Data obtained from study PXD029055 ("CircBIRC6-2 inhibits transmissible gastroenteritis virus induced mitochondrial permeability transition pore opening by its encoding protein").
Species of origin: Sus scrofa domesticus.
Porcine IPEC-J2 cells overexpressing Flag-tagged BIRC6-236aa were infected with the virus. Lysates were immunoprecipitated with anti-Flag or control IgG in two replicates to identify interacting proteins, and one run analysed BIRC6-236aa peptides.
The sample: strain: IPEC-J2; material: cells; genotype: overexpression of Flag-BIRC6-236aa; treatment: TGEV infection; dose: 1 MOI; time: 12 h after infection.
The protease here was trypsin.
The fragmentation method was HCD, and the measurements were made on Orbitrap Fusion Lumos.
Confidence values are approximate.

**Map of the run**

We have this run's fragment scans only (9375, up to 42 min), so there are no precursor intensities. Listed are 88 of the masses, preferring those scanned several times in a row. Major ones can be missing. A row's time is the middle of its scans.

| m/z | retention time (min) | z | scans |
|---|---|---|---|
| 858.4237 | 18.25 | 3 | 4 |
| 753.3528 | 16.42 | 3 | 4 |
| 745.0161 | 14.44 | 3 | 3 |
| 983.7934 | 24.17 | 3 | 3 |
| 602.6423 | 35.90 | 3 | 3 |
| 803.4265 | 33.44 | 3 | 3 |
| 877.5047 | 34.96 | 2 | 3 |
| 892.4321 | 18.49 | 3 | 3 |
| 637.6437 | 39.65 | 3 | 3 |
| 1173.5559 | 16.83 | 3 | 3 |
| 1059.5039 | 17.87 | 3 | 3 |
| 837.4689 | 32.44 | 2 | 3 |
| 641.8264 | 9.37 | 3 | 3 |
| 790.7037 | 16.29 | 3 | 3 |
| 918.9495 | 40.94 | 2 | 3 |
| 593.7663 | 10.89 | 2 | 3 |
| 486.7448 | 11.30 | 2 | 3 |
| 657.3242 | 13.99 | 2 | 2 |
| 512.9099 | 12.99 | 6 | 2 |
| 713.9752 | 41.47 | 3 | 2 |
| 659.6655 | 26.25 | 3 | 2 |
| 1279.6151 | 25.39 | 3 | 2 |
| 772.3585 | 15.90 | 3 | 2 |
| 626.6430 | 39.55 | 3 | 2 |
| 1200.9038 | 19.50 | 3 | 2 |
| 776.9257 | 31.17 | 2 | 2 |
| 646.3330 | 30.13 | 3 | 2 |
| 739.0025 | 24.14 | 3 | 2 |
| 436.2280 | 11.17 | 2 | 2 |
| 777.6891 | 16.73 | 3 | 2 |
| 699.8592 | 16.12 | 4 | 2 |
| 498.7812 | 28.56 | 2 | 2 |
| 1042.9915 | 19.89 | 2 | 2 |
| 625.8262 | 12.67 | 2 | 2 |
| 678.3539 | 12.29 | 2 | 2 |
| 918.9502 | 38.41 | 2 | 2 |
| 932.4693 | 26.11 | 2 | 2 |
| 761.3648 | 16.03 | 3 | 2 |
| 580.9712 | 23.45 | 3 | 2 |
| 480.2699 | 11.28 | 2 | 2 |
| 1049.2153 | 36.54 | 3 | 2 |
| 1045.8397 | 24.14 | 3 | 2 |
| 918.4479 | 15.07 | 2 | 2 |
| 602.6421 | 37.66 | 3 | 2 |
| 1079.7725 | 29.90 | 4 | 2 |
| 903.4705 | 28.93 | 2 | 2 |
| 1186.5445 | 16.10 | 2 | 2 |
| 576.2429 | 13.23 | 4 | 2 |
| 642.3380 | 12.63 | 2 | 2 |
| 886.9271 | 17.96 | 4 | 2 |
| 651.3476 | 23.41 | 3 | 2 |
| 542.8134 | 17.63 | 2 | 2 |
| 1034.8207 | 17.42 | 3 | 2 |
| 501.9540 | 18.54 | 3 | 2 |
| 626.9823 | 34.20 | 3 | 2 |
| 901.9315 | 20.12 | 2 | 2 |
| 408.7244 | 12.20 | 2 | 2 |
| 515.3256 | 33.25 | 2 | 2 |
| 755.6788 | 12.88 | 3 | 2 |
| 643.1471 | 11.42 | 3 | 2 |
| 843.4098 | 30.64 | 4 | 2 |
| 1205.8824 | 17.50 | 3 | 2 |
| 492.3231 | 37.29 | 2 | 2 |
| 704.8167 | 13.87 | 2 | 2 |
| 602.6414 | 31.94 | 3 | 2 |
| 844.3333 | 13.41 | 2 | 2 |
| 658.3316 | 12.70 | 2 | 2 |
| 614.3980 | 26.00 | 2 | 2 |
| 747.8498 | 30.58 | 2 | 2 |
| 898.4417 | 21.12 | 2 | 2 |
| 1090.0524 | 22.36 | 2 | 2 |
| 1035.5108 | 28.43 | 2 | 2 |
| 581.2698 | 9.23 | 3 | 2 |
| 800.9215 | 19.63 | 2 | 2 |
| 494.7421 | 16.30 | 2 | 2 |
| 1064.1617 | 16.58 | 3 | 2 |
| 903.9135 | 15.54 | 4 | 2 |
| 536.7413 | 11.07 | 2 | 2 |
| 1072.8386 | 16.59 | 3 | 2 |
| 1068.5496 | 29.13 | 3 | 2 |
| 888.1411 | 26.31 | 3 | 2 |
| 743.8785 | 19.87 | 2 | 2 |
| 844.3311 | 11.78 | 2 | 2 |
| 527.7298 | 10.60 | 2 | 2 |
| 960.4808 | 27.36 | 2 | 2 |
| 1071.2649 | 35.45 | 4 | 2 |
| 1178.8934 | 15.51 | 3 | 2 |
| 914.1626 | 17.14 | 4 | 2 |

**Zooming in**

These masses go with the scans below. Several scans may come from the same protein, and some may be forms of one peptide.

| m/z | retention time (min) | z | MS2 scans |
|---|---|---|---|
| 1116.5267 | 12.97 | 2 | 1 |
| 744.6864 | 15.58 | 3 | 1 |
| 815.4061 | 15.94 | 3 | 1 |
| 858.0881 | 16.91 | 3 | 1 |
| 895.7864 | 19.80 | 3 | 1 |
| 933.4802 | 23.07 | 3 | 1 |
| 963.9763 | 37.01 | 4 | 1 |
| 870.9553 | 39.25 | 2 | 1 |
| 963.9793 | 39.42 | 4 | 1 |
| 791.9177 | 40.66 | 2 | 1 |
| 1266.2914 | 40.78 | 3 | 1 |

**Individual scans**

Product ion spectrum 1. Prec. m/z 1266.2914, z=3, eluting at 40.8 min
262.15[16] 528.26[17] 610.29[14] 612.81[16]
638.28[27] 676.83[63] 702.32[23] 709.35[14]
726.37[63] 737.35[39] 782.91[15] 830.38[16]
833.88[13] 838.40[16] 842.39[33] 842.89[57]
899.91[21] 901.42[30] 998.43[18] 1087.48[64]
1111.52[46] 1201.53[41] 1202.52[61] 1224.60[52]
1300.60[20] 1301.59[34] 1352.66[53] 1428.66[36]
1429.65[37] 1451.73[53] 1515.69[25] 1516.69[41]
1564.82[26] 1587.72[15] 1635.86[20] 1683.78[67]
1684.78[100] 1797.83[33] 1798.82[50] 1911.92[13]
What each peak is:
- 262.15: y2
- 528.26: y4
- 610.29: a5
- 612.81: b10^2
- 638.28: b5
- 676.83: b11^2
- 702.32: y6
- 709.35: a6
- 726.37: b12^2
- 737.35: b6
- 782.91: b13^2
- 830.38: y7
- 833.88: y17-NH3^2
- 838.40: b7
- 842.39: y17^2
- 842.89: y17^2 iso1
- 901.42: y8
- 998.43: b8
- 1087.48: y10
- 1111.52: b9
- 1201.53: y11
- 1224.60: b10
- 1300.60: y12
- 1301.59: y12 iso1
- 1352.66: b11
- 1428.66: y14
- 1429.65: y14 iso1
- 1451.73: b12
- 1515.69: y15
- 1516.69: y15 iso1
- 1564.82: b13
- 1635.86: b14
- 1683.78: y17
- 1684.78: y17 iso1
- 1797.83: y18
- 1798.82: y18 iso1
Peptide call: LEEEHVTC[Carbamidomethyl]LLQVLASYINPASGAVNGEAQSSHESR as its M+1 isotope [tentative]; or LEEEHVTC[Carbamidomethyl]LLQVLASYIN[Deamidated]PASGAVNGEAQSSHESR [doubtful]
Protein: Dual E2 ubiquitin-conjugating enzyme/E3 ubiquitin-protein ligase BIRC6 (A0A4X1TAP8)

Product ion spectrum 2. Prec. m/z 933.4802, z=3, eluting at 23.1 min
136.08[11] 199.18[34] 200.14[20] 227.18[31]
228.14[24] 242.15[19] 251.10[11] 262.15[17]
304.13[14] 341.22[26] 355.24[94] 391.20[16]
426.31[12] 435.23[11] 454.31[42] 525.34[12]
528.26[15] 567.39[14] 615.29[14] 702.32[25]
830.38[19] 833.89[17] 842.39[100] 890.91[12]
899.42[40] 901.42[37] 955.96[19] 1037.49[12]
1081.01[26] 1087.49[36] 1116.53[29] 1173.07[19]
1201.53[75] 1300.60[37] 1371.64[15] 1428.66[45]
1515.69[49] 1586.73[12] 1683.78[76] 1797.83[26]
What each peak is:
- 136.08: immonium Y
- 199.18: a2
- 200.14: int. QV-CO
- 227.18: b2
- 228.14: int. QV
- 242.15: int. LQ
- 251.10: int. SY
- 262.15: y2
- 341.22: int. LQV
- 355.24: b3
- 391.20: y3
- 426.31: a4
- 435.23: int. LASY
- 454.31: b4
- 528.26: y4
- 567.39: b5
- 615.29: y5
- 702.32: y6
- 830.38: y7
- 833.89: y17-NH3^2
- 842.39: y17^2
- 890.91: y18-NH3^2
- 899.42: y18^2
- 901.42: y8
- 955.96: y19^2
- 1037.49: y20^2
- 1081.01: y21^2
- 1087.49: y10
- 1116.53: y22^2
- 1173.07: y23^2
- 1201.53: y11
- 1300.60: y12
- 1371.64: y13
- 1428.66: y14
- 1515.69: y15
- 1586.73: y16
- 1683.78: y17
- 1797.83: y18
Peptide call: LLQVLASYINPASGAVNGEAQSSHESR [confident]
Protein: Dual E2 ubiquitin-conjugating enzyme/E3 ubiquitin-protein ligase BIRC6 (A0A4X1TAP8)

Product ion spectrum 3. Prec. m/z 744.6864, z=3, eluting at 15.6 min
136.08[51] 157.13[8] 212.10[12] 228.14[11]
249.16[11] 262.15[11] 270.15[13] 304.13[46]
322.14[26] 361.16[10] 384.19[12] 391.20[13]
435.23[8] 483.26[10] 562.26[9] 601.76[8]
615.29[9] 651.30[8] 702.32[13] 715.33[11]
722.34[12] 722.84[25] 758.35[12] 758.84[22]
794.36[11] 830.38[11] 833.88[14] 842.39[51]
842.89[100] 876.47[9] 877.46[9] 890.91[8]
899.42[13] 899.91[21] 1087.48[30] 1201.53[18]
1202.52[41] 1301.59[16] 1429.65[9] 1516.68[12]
Against scan 2, this peptide measures about 566.38 Da lighter. Shared peaks include that scan's y3, y5, y6, y7, y10, y11, y17^2 and y18^2.
What each peak is:
- 136.08: immonium Y
- 212.10: int. NP
- 228.14: int. IN
- 262.15: y2
- 304.13: b3-H2O
- 322.14: b3
- 384.19: int. PASGA
- 391.20: y3
- 435.23: b4
- 483.26: int. PASGAV
- 615.29: y5
- 702.32: y6
- 758.35: y15^2
- 830.38: y7
- 833.88: y17-NH3^2
- 842.39: y17^2
- 842.89: y17^2 iso1
- 890.91: y18-NH3^2
- 899.42: y18^2
- 899.91: y18^2 iso1
- 1087.48: y10
- 1201.53: y11
Peptide call: ASYINPASGAVNGEAQSSHESR [confident]
Protein: Dual E2 ubiquitin-conjugating enzyme/E3 ubiquitin-protein ligase BIRC6 (A0A4X1TAP8)

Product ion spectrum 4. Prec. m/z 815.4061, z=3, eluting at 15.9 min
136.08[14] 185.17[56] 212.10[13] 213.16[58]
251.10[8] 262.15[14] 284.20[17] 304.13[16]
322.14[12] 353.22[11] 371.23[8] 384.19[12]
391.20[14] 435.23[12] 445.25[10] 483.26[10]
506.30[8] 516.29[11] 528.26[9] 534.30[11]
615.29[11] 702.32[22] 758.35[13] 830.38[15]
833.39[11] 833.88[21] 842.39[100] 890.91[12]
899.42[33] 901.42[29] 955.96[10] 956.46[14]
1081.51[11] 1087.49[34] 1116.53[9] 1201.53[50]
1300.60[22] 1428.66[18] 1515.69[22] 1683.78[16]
Against scan 3, the neutral mass is about 212.16 Da heavier. Shared peaks include scan 3's y5, y6, y7, y10, y11, y15^2, y17^2 and y18^2. Shifted by that mass: that scan's b3 to 534.30 (b5 here).
What each peak is:
- 136.08: immonium Y
- 185.17: a2
- 212.10: int. NP
- 213.16: b2
- 251.10: int. SY
- 262.15: y2
- 284.20: b3
- 304.13: int. ASY-H2O
- 322.14: int. ASY
- 353.22: b4-H2O
- 371.23: b4
- 384.19: int. PASGA
- 391.20: y3
- 435.23: int. LASY
- 483.26: int. PASGAV
- 506.30: a5
- 516.29: b5-H2O
- 528.26: y4
- 534.30: b5
- 615.29: y5
- 702.32: y6
- 758.35: y15^2
- 830.38: y7
- 833.39: y17-H2O^2
- 833.88: y17-NH3^2
- 842.39: y17^2
- 890.91: y18-NH3^2
- 899.42: y18^2
- 901.42: y8
- 955.96: y19^2
- 956.46: y19^2 iso1
- 1087.49: y10
- 1116.53: y22^2
- 1201.53: y11
- 1300.60: y12
- 1428.66: y14
- 1515.69: y15
- 1683.78: y17
Peptide call: VLASYINPASGAVNGEAQSSHESR [confident]
Protein: Dual E2 ubiquitin-conjugating enzyme/E3 ubiquitin-protein ligase BIRC6 (A0A4X1TAP8)

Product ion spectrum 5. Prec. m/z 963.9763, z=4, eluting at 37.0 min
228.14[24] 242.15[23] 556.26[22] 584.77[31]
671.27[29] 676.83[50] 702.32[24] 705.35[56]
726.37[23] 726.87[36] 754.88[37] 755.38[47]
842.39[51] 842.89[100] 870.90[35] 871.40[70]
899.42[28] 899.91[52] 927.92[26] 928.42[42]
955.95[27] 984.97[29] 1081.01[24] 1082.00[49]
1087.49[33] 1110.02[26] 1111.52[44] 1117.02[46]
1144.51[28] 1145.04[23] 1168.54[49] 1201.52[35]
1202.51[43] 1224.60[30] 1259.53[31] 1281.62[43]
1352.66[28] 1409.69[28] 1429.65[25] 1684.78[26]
What each peak is:
- 228.14: int. GAV
- 584.77: b9^2
- 702.32: y6
- 705.35: b11^2
- 754.88: b12^2
- 755.38: b12^2 iso1
- 842.39: y17^2
- 842.89: y17^2 iso1
- 899.42: y18^2
- 899.91: y18^2 iso1
- 955.95: y19^2
- 1081.01: y21^2
- 1087.49: y10
- 1168.54: b9
- 1201.52: y11
- 1281.62: b10
- 1409.69: b11
Peptide call: LEEEH[Carbamidomethyl]VTC[Carbamidomethyl]LLQVLASYINPASGAVNGEAQSSHESR [doubtful]; or LEEE[Carbamidomethyl]HVTC[Carbamidomethyl]LLQVLASYINPASGAVNGEAQSSHESR [doubtful]; or LE[Carbamidomethyl]EEHVTC[Carbamidomethyl]LLQVLASYINPASGAVNGEAQSSHESR [doubtful]; or LEE[Carbamidomethyl]EHVTC[Carbamidomethyl]LLQVLASYINPASGAVNGEAQSSHESR [doubtful]
Protein: Dual E2 ubiquitin-conjugating enzyme/E3 ubiquitin-protein ligase BIRC6 (A0A4X1TAP8), if the peptide is right

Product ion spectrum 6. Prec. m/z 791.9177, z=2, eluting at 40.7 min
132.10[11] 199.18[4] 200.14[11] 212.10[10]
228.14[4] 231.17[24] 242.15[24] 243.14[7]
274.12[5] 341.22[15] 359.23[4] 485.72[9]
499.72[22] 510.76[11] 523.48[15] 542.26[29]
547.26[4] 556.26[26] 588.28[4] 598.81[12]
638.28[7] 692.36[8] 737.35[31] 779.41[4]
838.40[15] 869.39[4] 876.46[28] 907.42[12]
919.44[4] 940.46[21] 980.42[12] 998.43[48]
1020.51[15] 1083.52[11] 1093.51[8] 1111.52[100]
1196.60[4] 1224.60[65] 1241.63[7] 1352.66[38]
What each peak is:
- 132.10: y1
- 200.14: int. QV-CO
- 228.14: int. QV
- 231.17: y2
- 242.15: int. LQ
- 243.14: b2
- 274.12: int. C[Carbamidomethyl]L
- 341.22: y3-H2O
- 359.23: y3
- 499.72: b8^2
- 547.26: b9-H2O^2
- 556.26: b9^2
- 638.28: b5
- 737.35: b6
- 838.40: b7
- 980.42: b8-H2O
- 998.43: b8
- 1083.52: a9
- 1093.51: b9-H2O
- 1111.52: b9
- 1196.60: a10
- 1224.60: b10
- 1352.66: b11
Peptide call: LEEEHVTC[Carbamidomethyl]LLQVL [confident]
Protein: Dual E2 ubiquitin-conjugating enzyme/E3 ubiquitin-protein ligase BIRC6 (A0A4X1TAP8)

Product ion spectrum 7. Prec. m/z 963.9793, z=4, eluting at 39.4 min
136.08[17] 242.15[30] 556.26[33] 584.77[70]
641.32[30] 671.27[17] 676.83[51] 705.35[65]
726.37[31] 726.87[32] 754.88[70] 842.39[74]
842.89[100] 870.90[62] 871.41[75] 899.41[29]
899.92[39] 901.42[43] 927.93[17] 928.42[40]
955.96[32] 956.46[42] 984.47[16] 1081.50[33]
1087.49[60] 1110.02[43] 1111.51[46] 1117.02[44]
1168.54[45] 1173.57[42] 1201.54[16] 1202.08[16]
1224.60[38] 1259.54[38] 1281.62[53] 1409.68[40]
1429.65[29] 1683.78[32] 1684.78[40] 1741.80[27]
What each peak is:
- 136.08: immonium Y
- 584.77: b9^2
- 641.32: b10^2
- 705.35: b11^2
- 754.88: b12^2
- 842.39: y17^2
- 842.89: y17^2 iso1
- 899.41: y18^2
- 899.92: y18^2 iso1
- 901.42: y8
- 955.96: y19^2
- 956.46: y19^2 iso1
- 1087.49: y10
- 1168.54: b9
- 1201.54: y11
- 1281.62: b10
- 1409.68: b11
- 1683.78: y17
- 1684.78: y17 iso1
Peptide call: LEEEH[Carbamidomethyl]VTC[Carbamidomethyl]LLQVLASYINPASGAVNGEAQSSHESR [doubtful]; or LE[Carbamidomethyl]EEHVTC[Carbamidomethyl]LLQVLASYINPASGAVNGEAQSSHESR [doubtful]; or LEE[Carbamidomethyl]EHVTC[Carbamidomethyl]LLQVLASYINPASGAVNGEAQSSHESR [doubtful]; or LEEE[Carbamidomethyl]HVTC[Carbamidomethyl]LLQVLASYINPASGAVNGEAQSSHESR [doubtful]
Protein: Dual E2 ubiquitin-conjugating enzyme/E3 ubiquitin-protein ligase BIRC6 (A0A4X1TAP8), if the peptide is right

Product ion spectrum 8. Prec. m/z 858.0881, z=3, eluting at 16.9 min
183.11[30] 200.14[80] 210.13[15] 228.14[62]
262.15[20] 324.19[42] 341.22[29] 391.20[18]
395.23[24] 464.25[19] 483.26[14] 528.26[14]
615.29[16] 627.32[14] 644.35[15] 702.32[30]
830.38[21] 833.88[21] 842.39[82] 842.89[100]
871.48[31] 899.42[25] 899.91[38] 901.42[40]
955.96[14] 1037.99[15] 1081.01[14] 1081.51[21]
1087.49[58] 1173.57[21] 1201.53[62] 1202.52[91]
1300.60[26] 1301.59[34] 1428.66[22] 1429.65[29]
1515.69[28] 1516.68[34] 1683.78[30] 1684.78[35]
Against scan 4, the neutral mass is about 128.05 Da heavier. Shared peaks include scan 4's y11, y12, y14, y15, y17, y17^2, y18^2 and y19^2.
What each peak is:
- 200.14: a2
- 210.13: b2-H2O
- 228.14: b2
- 262.15: y2
- 324.19: b3-NH3
- 341.22: b3
- 391.20: y3
- 395.23: b4-NH3
- 483.26: int. PASGAV
- 528.26: y4
- 615.29: y5
- 644.35: b6-H2O
- 702.32: y6
- 830.38: y7
- 833.88: y17-NH3^2
- 842.39: y17^2
- 842.89: y17^2 iso1
- 871.48: b8-H2O
- 899.42: y18^2
- 899.91: y18^2 iso1
- 901.42: y8
- 955.96: y19^2
- 1081.01: y21^2
- 1081.51: y21^2 iso1
- 1087.49: y10
- 1201.53: y11
- 1300.60: y12
- 1301.59: y12 iso1
- 1428.66: y14
- 1429.65: y14 iso1
- 1515.69: y15
- 1516.68: y15 iso1
- 1683.78: y17
- 1684.78: y17 iso1
Peptide call: QVLASYINPASGAVNGEAQSSHESR [confident]
Protein: Dual E2 ubiquitin-conjugating enzyme/E3 ubiquitin-protein ligase BIRC6 (A0A4X1TAP8)

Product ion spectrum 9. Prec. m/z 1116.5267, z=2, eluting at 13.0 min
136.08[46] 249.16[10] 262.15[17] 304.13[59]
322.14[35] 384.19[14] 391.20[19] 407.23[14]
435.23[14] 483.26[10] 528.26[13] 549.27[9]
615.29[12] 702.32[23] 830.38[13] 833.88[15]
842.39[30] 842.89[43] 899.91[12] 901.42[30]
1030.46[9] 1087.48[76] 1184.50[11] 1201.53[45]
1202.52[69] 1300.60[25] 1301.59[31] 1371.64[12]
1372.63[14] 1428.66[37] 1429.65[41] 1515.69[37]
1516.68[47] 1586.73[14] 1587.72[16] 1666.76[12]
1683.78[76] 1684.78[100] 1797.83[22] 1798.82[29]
Same neutral mass as scan 3, in a different charge state, but 3 min earlier. Shared peaks include that scan's y2, y3, y5, y6, y7, y10, y11 and y17^2.
What each peak is:
- 136.08: immonium Y
- 262.15: y2
- 304.13: b3-H2O
- 322.14: b3
- 384.19: int. PASGA
- 391.20: y3
- 407.23: a4
- 435.23: b4
- 483.26: int. PASGAV
- 528.26: y4
- 549.27: b5
- 615.29: y5
- 702.32: y6
- 830.38: y7
- 833.88: y17-NH3^2
- 842.39: y17^2
- 842.89: y17^2 iso1
- 901.42: y8
- 1030.46: y9
- 1087.48: y10
- 1184.50: y11-NH3
- 1201.53: y11
- 1300.60: y12
- 1301.59: y12 iso1
- 1371.64: y13
- 1372.63: y13 iso1
- 1428.66: y14
- 1429.65: y14 iso1
- 1515.69: y15
- 1516.68: y15 iso1
- 1586.73: y16
- 1587.72: y16 iso1
- 1666.76: y17-NH3
- 1683.78: y17
- 1684.78: y17 iso1
- 1797.83: y18
- 1798.82: y18 iso1
Peptide call: ASYINPASGAVNGEAQSSHESR [confident]
Protein: Dual E2 ubiquitin-conjugating enzyme/E3 ubiquitin-protein ligase BIRC6 (A0A4X1TAP8)

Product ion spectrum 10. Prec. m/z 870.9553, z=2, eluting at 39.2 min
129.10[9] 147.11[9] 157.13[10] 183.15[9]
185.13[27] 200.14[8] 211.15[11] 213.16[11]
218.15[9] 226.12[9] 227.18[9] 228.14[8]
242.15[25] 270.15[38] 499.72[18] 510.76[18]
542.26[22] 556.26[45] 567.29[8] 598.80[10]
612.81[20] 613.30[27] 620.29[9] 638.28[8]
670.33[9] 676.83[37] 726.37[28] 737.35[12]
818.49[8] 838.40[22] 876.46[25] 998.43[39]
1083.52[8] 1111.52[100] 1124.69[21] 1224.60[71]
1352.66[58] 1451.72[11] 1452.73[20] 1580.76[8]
Relative to scan 6, the neutral mass is about 158.08 Da heavier. Recurring here: that scan's b6, b7, b8, b8^2, b9, b9^2, b10 and b11.
What each peak is:
- 157.13: int. LA-CO
- 185.13: int. LA
- 200.14: int. QV-CO
- 213.16: int. VL
- 227.18: int. LL
- 228.14: int. QV
- 242.15: int. LQ
- 499.72: b8^2
- 556.26: b9^2
- 612.81: b10^2
- 638.28: b5
- 676.83: b11^2
- 726.37: b12^2
- 737.35: b6
- 838.40: b7
- 998.43: b8
- 1083.52: a9
- 1111.52: b9
- 1224.60: b10
- 1352.66: b11
- 1451.72: b12
Peptide call: LEEEHVTC[Carbamidomethyl]LLQVLAS [confident]
Protein: Dual E2 ubiquitin-conjugating enzyme/E3 ubiquitin-protein ligase BIRC6 (A0A4X1TAP8)

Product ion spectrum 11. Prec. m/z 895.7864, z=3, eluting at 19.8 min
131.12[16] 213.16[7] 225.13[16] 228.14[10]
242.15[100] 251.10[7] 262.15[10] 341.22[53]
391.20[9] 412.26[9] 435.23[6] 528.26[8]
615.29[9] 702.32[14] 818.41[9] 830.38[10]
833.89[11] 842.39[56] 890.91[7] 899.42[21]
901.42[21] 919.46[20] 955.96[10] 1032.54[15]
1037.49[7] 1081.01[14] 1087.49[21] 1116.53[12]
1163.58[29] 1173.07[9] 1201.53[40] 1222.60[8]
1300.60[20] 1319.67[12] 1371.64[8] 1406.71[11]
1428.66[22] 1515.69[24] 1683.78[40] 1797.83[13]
Against scan 2, the neutral mass is about 113.08 Da lighter. The peaks in common include that scan's y17^2, y18, y18^2, y19^2, y20^2, y21^2, y22^2 and y23^2. Shifted by that mass: that scan's b3 to 242.15 (b2 here), b4 to 341.22 (b3 here).
What each peak is:
- 213.16: int. VL
- 225.13: b2-NH3
- 228.14: int. QV
- 242.15: b2
- 251.10: int. SY
- 262.15: y2
- 341.22: b3
- 391.20: y3
- 412.26: int. QVLA
- 435.23: int. LASY
- 528.26: y4
- 615.29: y5
- 702.32: y6
- 830.38: y7
- 833.89: y17-NH3^2
- 842.39: y17^2
- 890.91: y18-NH3^2
- 899.42: y18^2
- 901.42: y8
- 955.96: y19^2
- 1037.49: y20^2
- 1081.01: y21^2
- 1087.49: y10
- 1116.53: y22^2
- 1173.07: y23^2
- 1201.53: y11
- 1222.60: y24^2
- 1300.60: y12
- 1371.64: y13
- 1428.66: y14
- 1515.69: y15
- 1683.78: y17
- 1797.83: y18
Peptide call: LQVLASYINPASGAVNGEAQSSHESR [confident]
Protein: Dual E2 ubiquitin-conjugating enzyme/E3 ubiquitin-protein ligase BIRC6 (A0A4X1TAP8)

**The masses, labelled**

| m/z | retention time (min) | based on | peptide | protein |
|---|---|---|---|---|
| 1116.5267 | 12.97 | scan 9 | ASYINPASGAVNGEAQSSHESR | Dual E2 ubiquitin-conjugating enzyme/E3 ubiquitin-protein ligase BIRC6 (A0A4X1TAP8) |
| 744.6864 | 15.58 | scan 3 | ASYINPASGAVNGEAQSSHESR | Dual E2 ubiquitin-conjugating enzyme/E3 ubiquitin-protein ligase BIRC6 (A0A4X1TAP8) |
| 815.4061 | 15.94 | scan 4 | VLASYINPASGAVNGEAQSSHESR | Dual E2 ubiquitin-conjugating enzyme/E3 ubiquitin-protein ligase BIRC6 (A0A4X1TAP8) |
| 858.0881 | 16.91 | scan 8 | QVLASYINPASGAVNGEAQSSHESR | Dual E2 ubiquitin-conjugating enzyme/E3 ubiquitin-protein ligase BIRC6 (A0A4X1TAP8) |
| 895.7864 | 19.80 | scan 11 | LQVLASYINPASGAVNGEAQSSHESR | Dual E2 ubiquitin-conjugating enzyme/E3 ubiquitin-protein ligase BIRC6 (A0A4X1TAP8) |
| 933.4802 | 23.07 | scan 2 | LLQVLASYINPASGAVNGEAQSSHESR | Dual E2 ubiquitin-conjugating enzyme/E3 ubiquitin-protein ligase BIRC6 (A0A4X1TAP8) |
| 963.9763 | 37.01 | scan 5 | LEEEH[Carbamidomethyl]VTC[Carbamidomethyl]LLQVLASYINPASGAVNGEAQSSHESR (only a guess) | Dual E2 ubiquitin-conjugating enzyme/E3 ubiquitin-protein ligase BIRC6 (A0A4X1TAP8), if the peptide is right |
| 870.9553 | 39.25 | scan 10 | LEEEHVTC[Carbamidomethyl]LLQVLAS | Dual E2 ubiquitin-conjugating enzyme/E3 ubiquitin-protein ligase BIRC6 (A0A4X1TAP8) |
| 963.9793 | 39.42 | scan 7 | LEEEH[Carbamidomethyl]VTC[Carbamidomethyl]LLQVLASYINPASGAVNGEAQSSHESR (only a guess) | Dual E2 ubiquitin-conjugating enzyme/E3 ubiquitin-protein ligase BIRC6 (A0A4X1TAP8), if the peptide is right |
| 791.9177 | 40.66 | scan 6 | LEEEHVTC[Carbamidomethyl]LLQVL | Dual E2 ubiquitin-conjugating enzyme/E3 ubiquitin-protein ligase BIRC6 (A0A4X1TAP8) |
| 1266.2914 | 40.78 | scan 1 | LEEEHVTC[Carbamidomethyl]LLQVLASYINPASGAVNGEAQSSHESR as its M+1 isotope (uncertain) | Dual E2 ubiquitin-conjugating enzyme/E3 ubiquitin-protein ligase BIRC6 (A0A4X1TAP8) |

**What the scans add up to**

- Scans 1, 2, 3, 4, 6, 8, 9, 10 and 11: 8 peptides of Dual E2 ubiquitin-conjugating enzyme/E3 ubiquitin-protein ligase BIRC6 (A0A4X1TAP8). These scans cover residues 4346-4380 of its 4888 residues. Scans 5 and 7 may belong here too.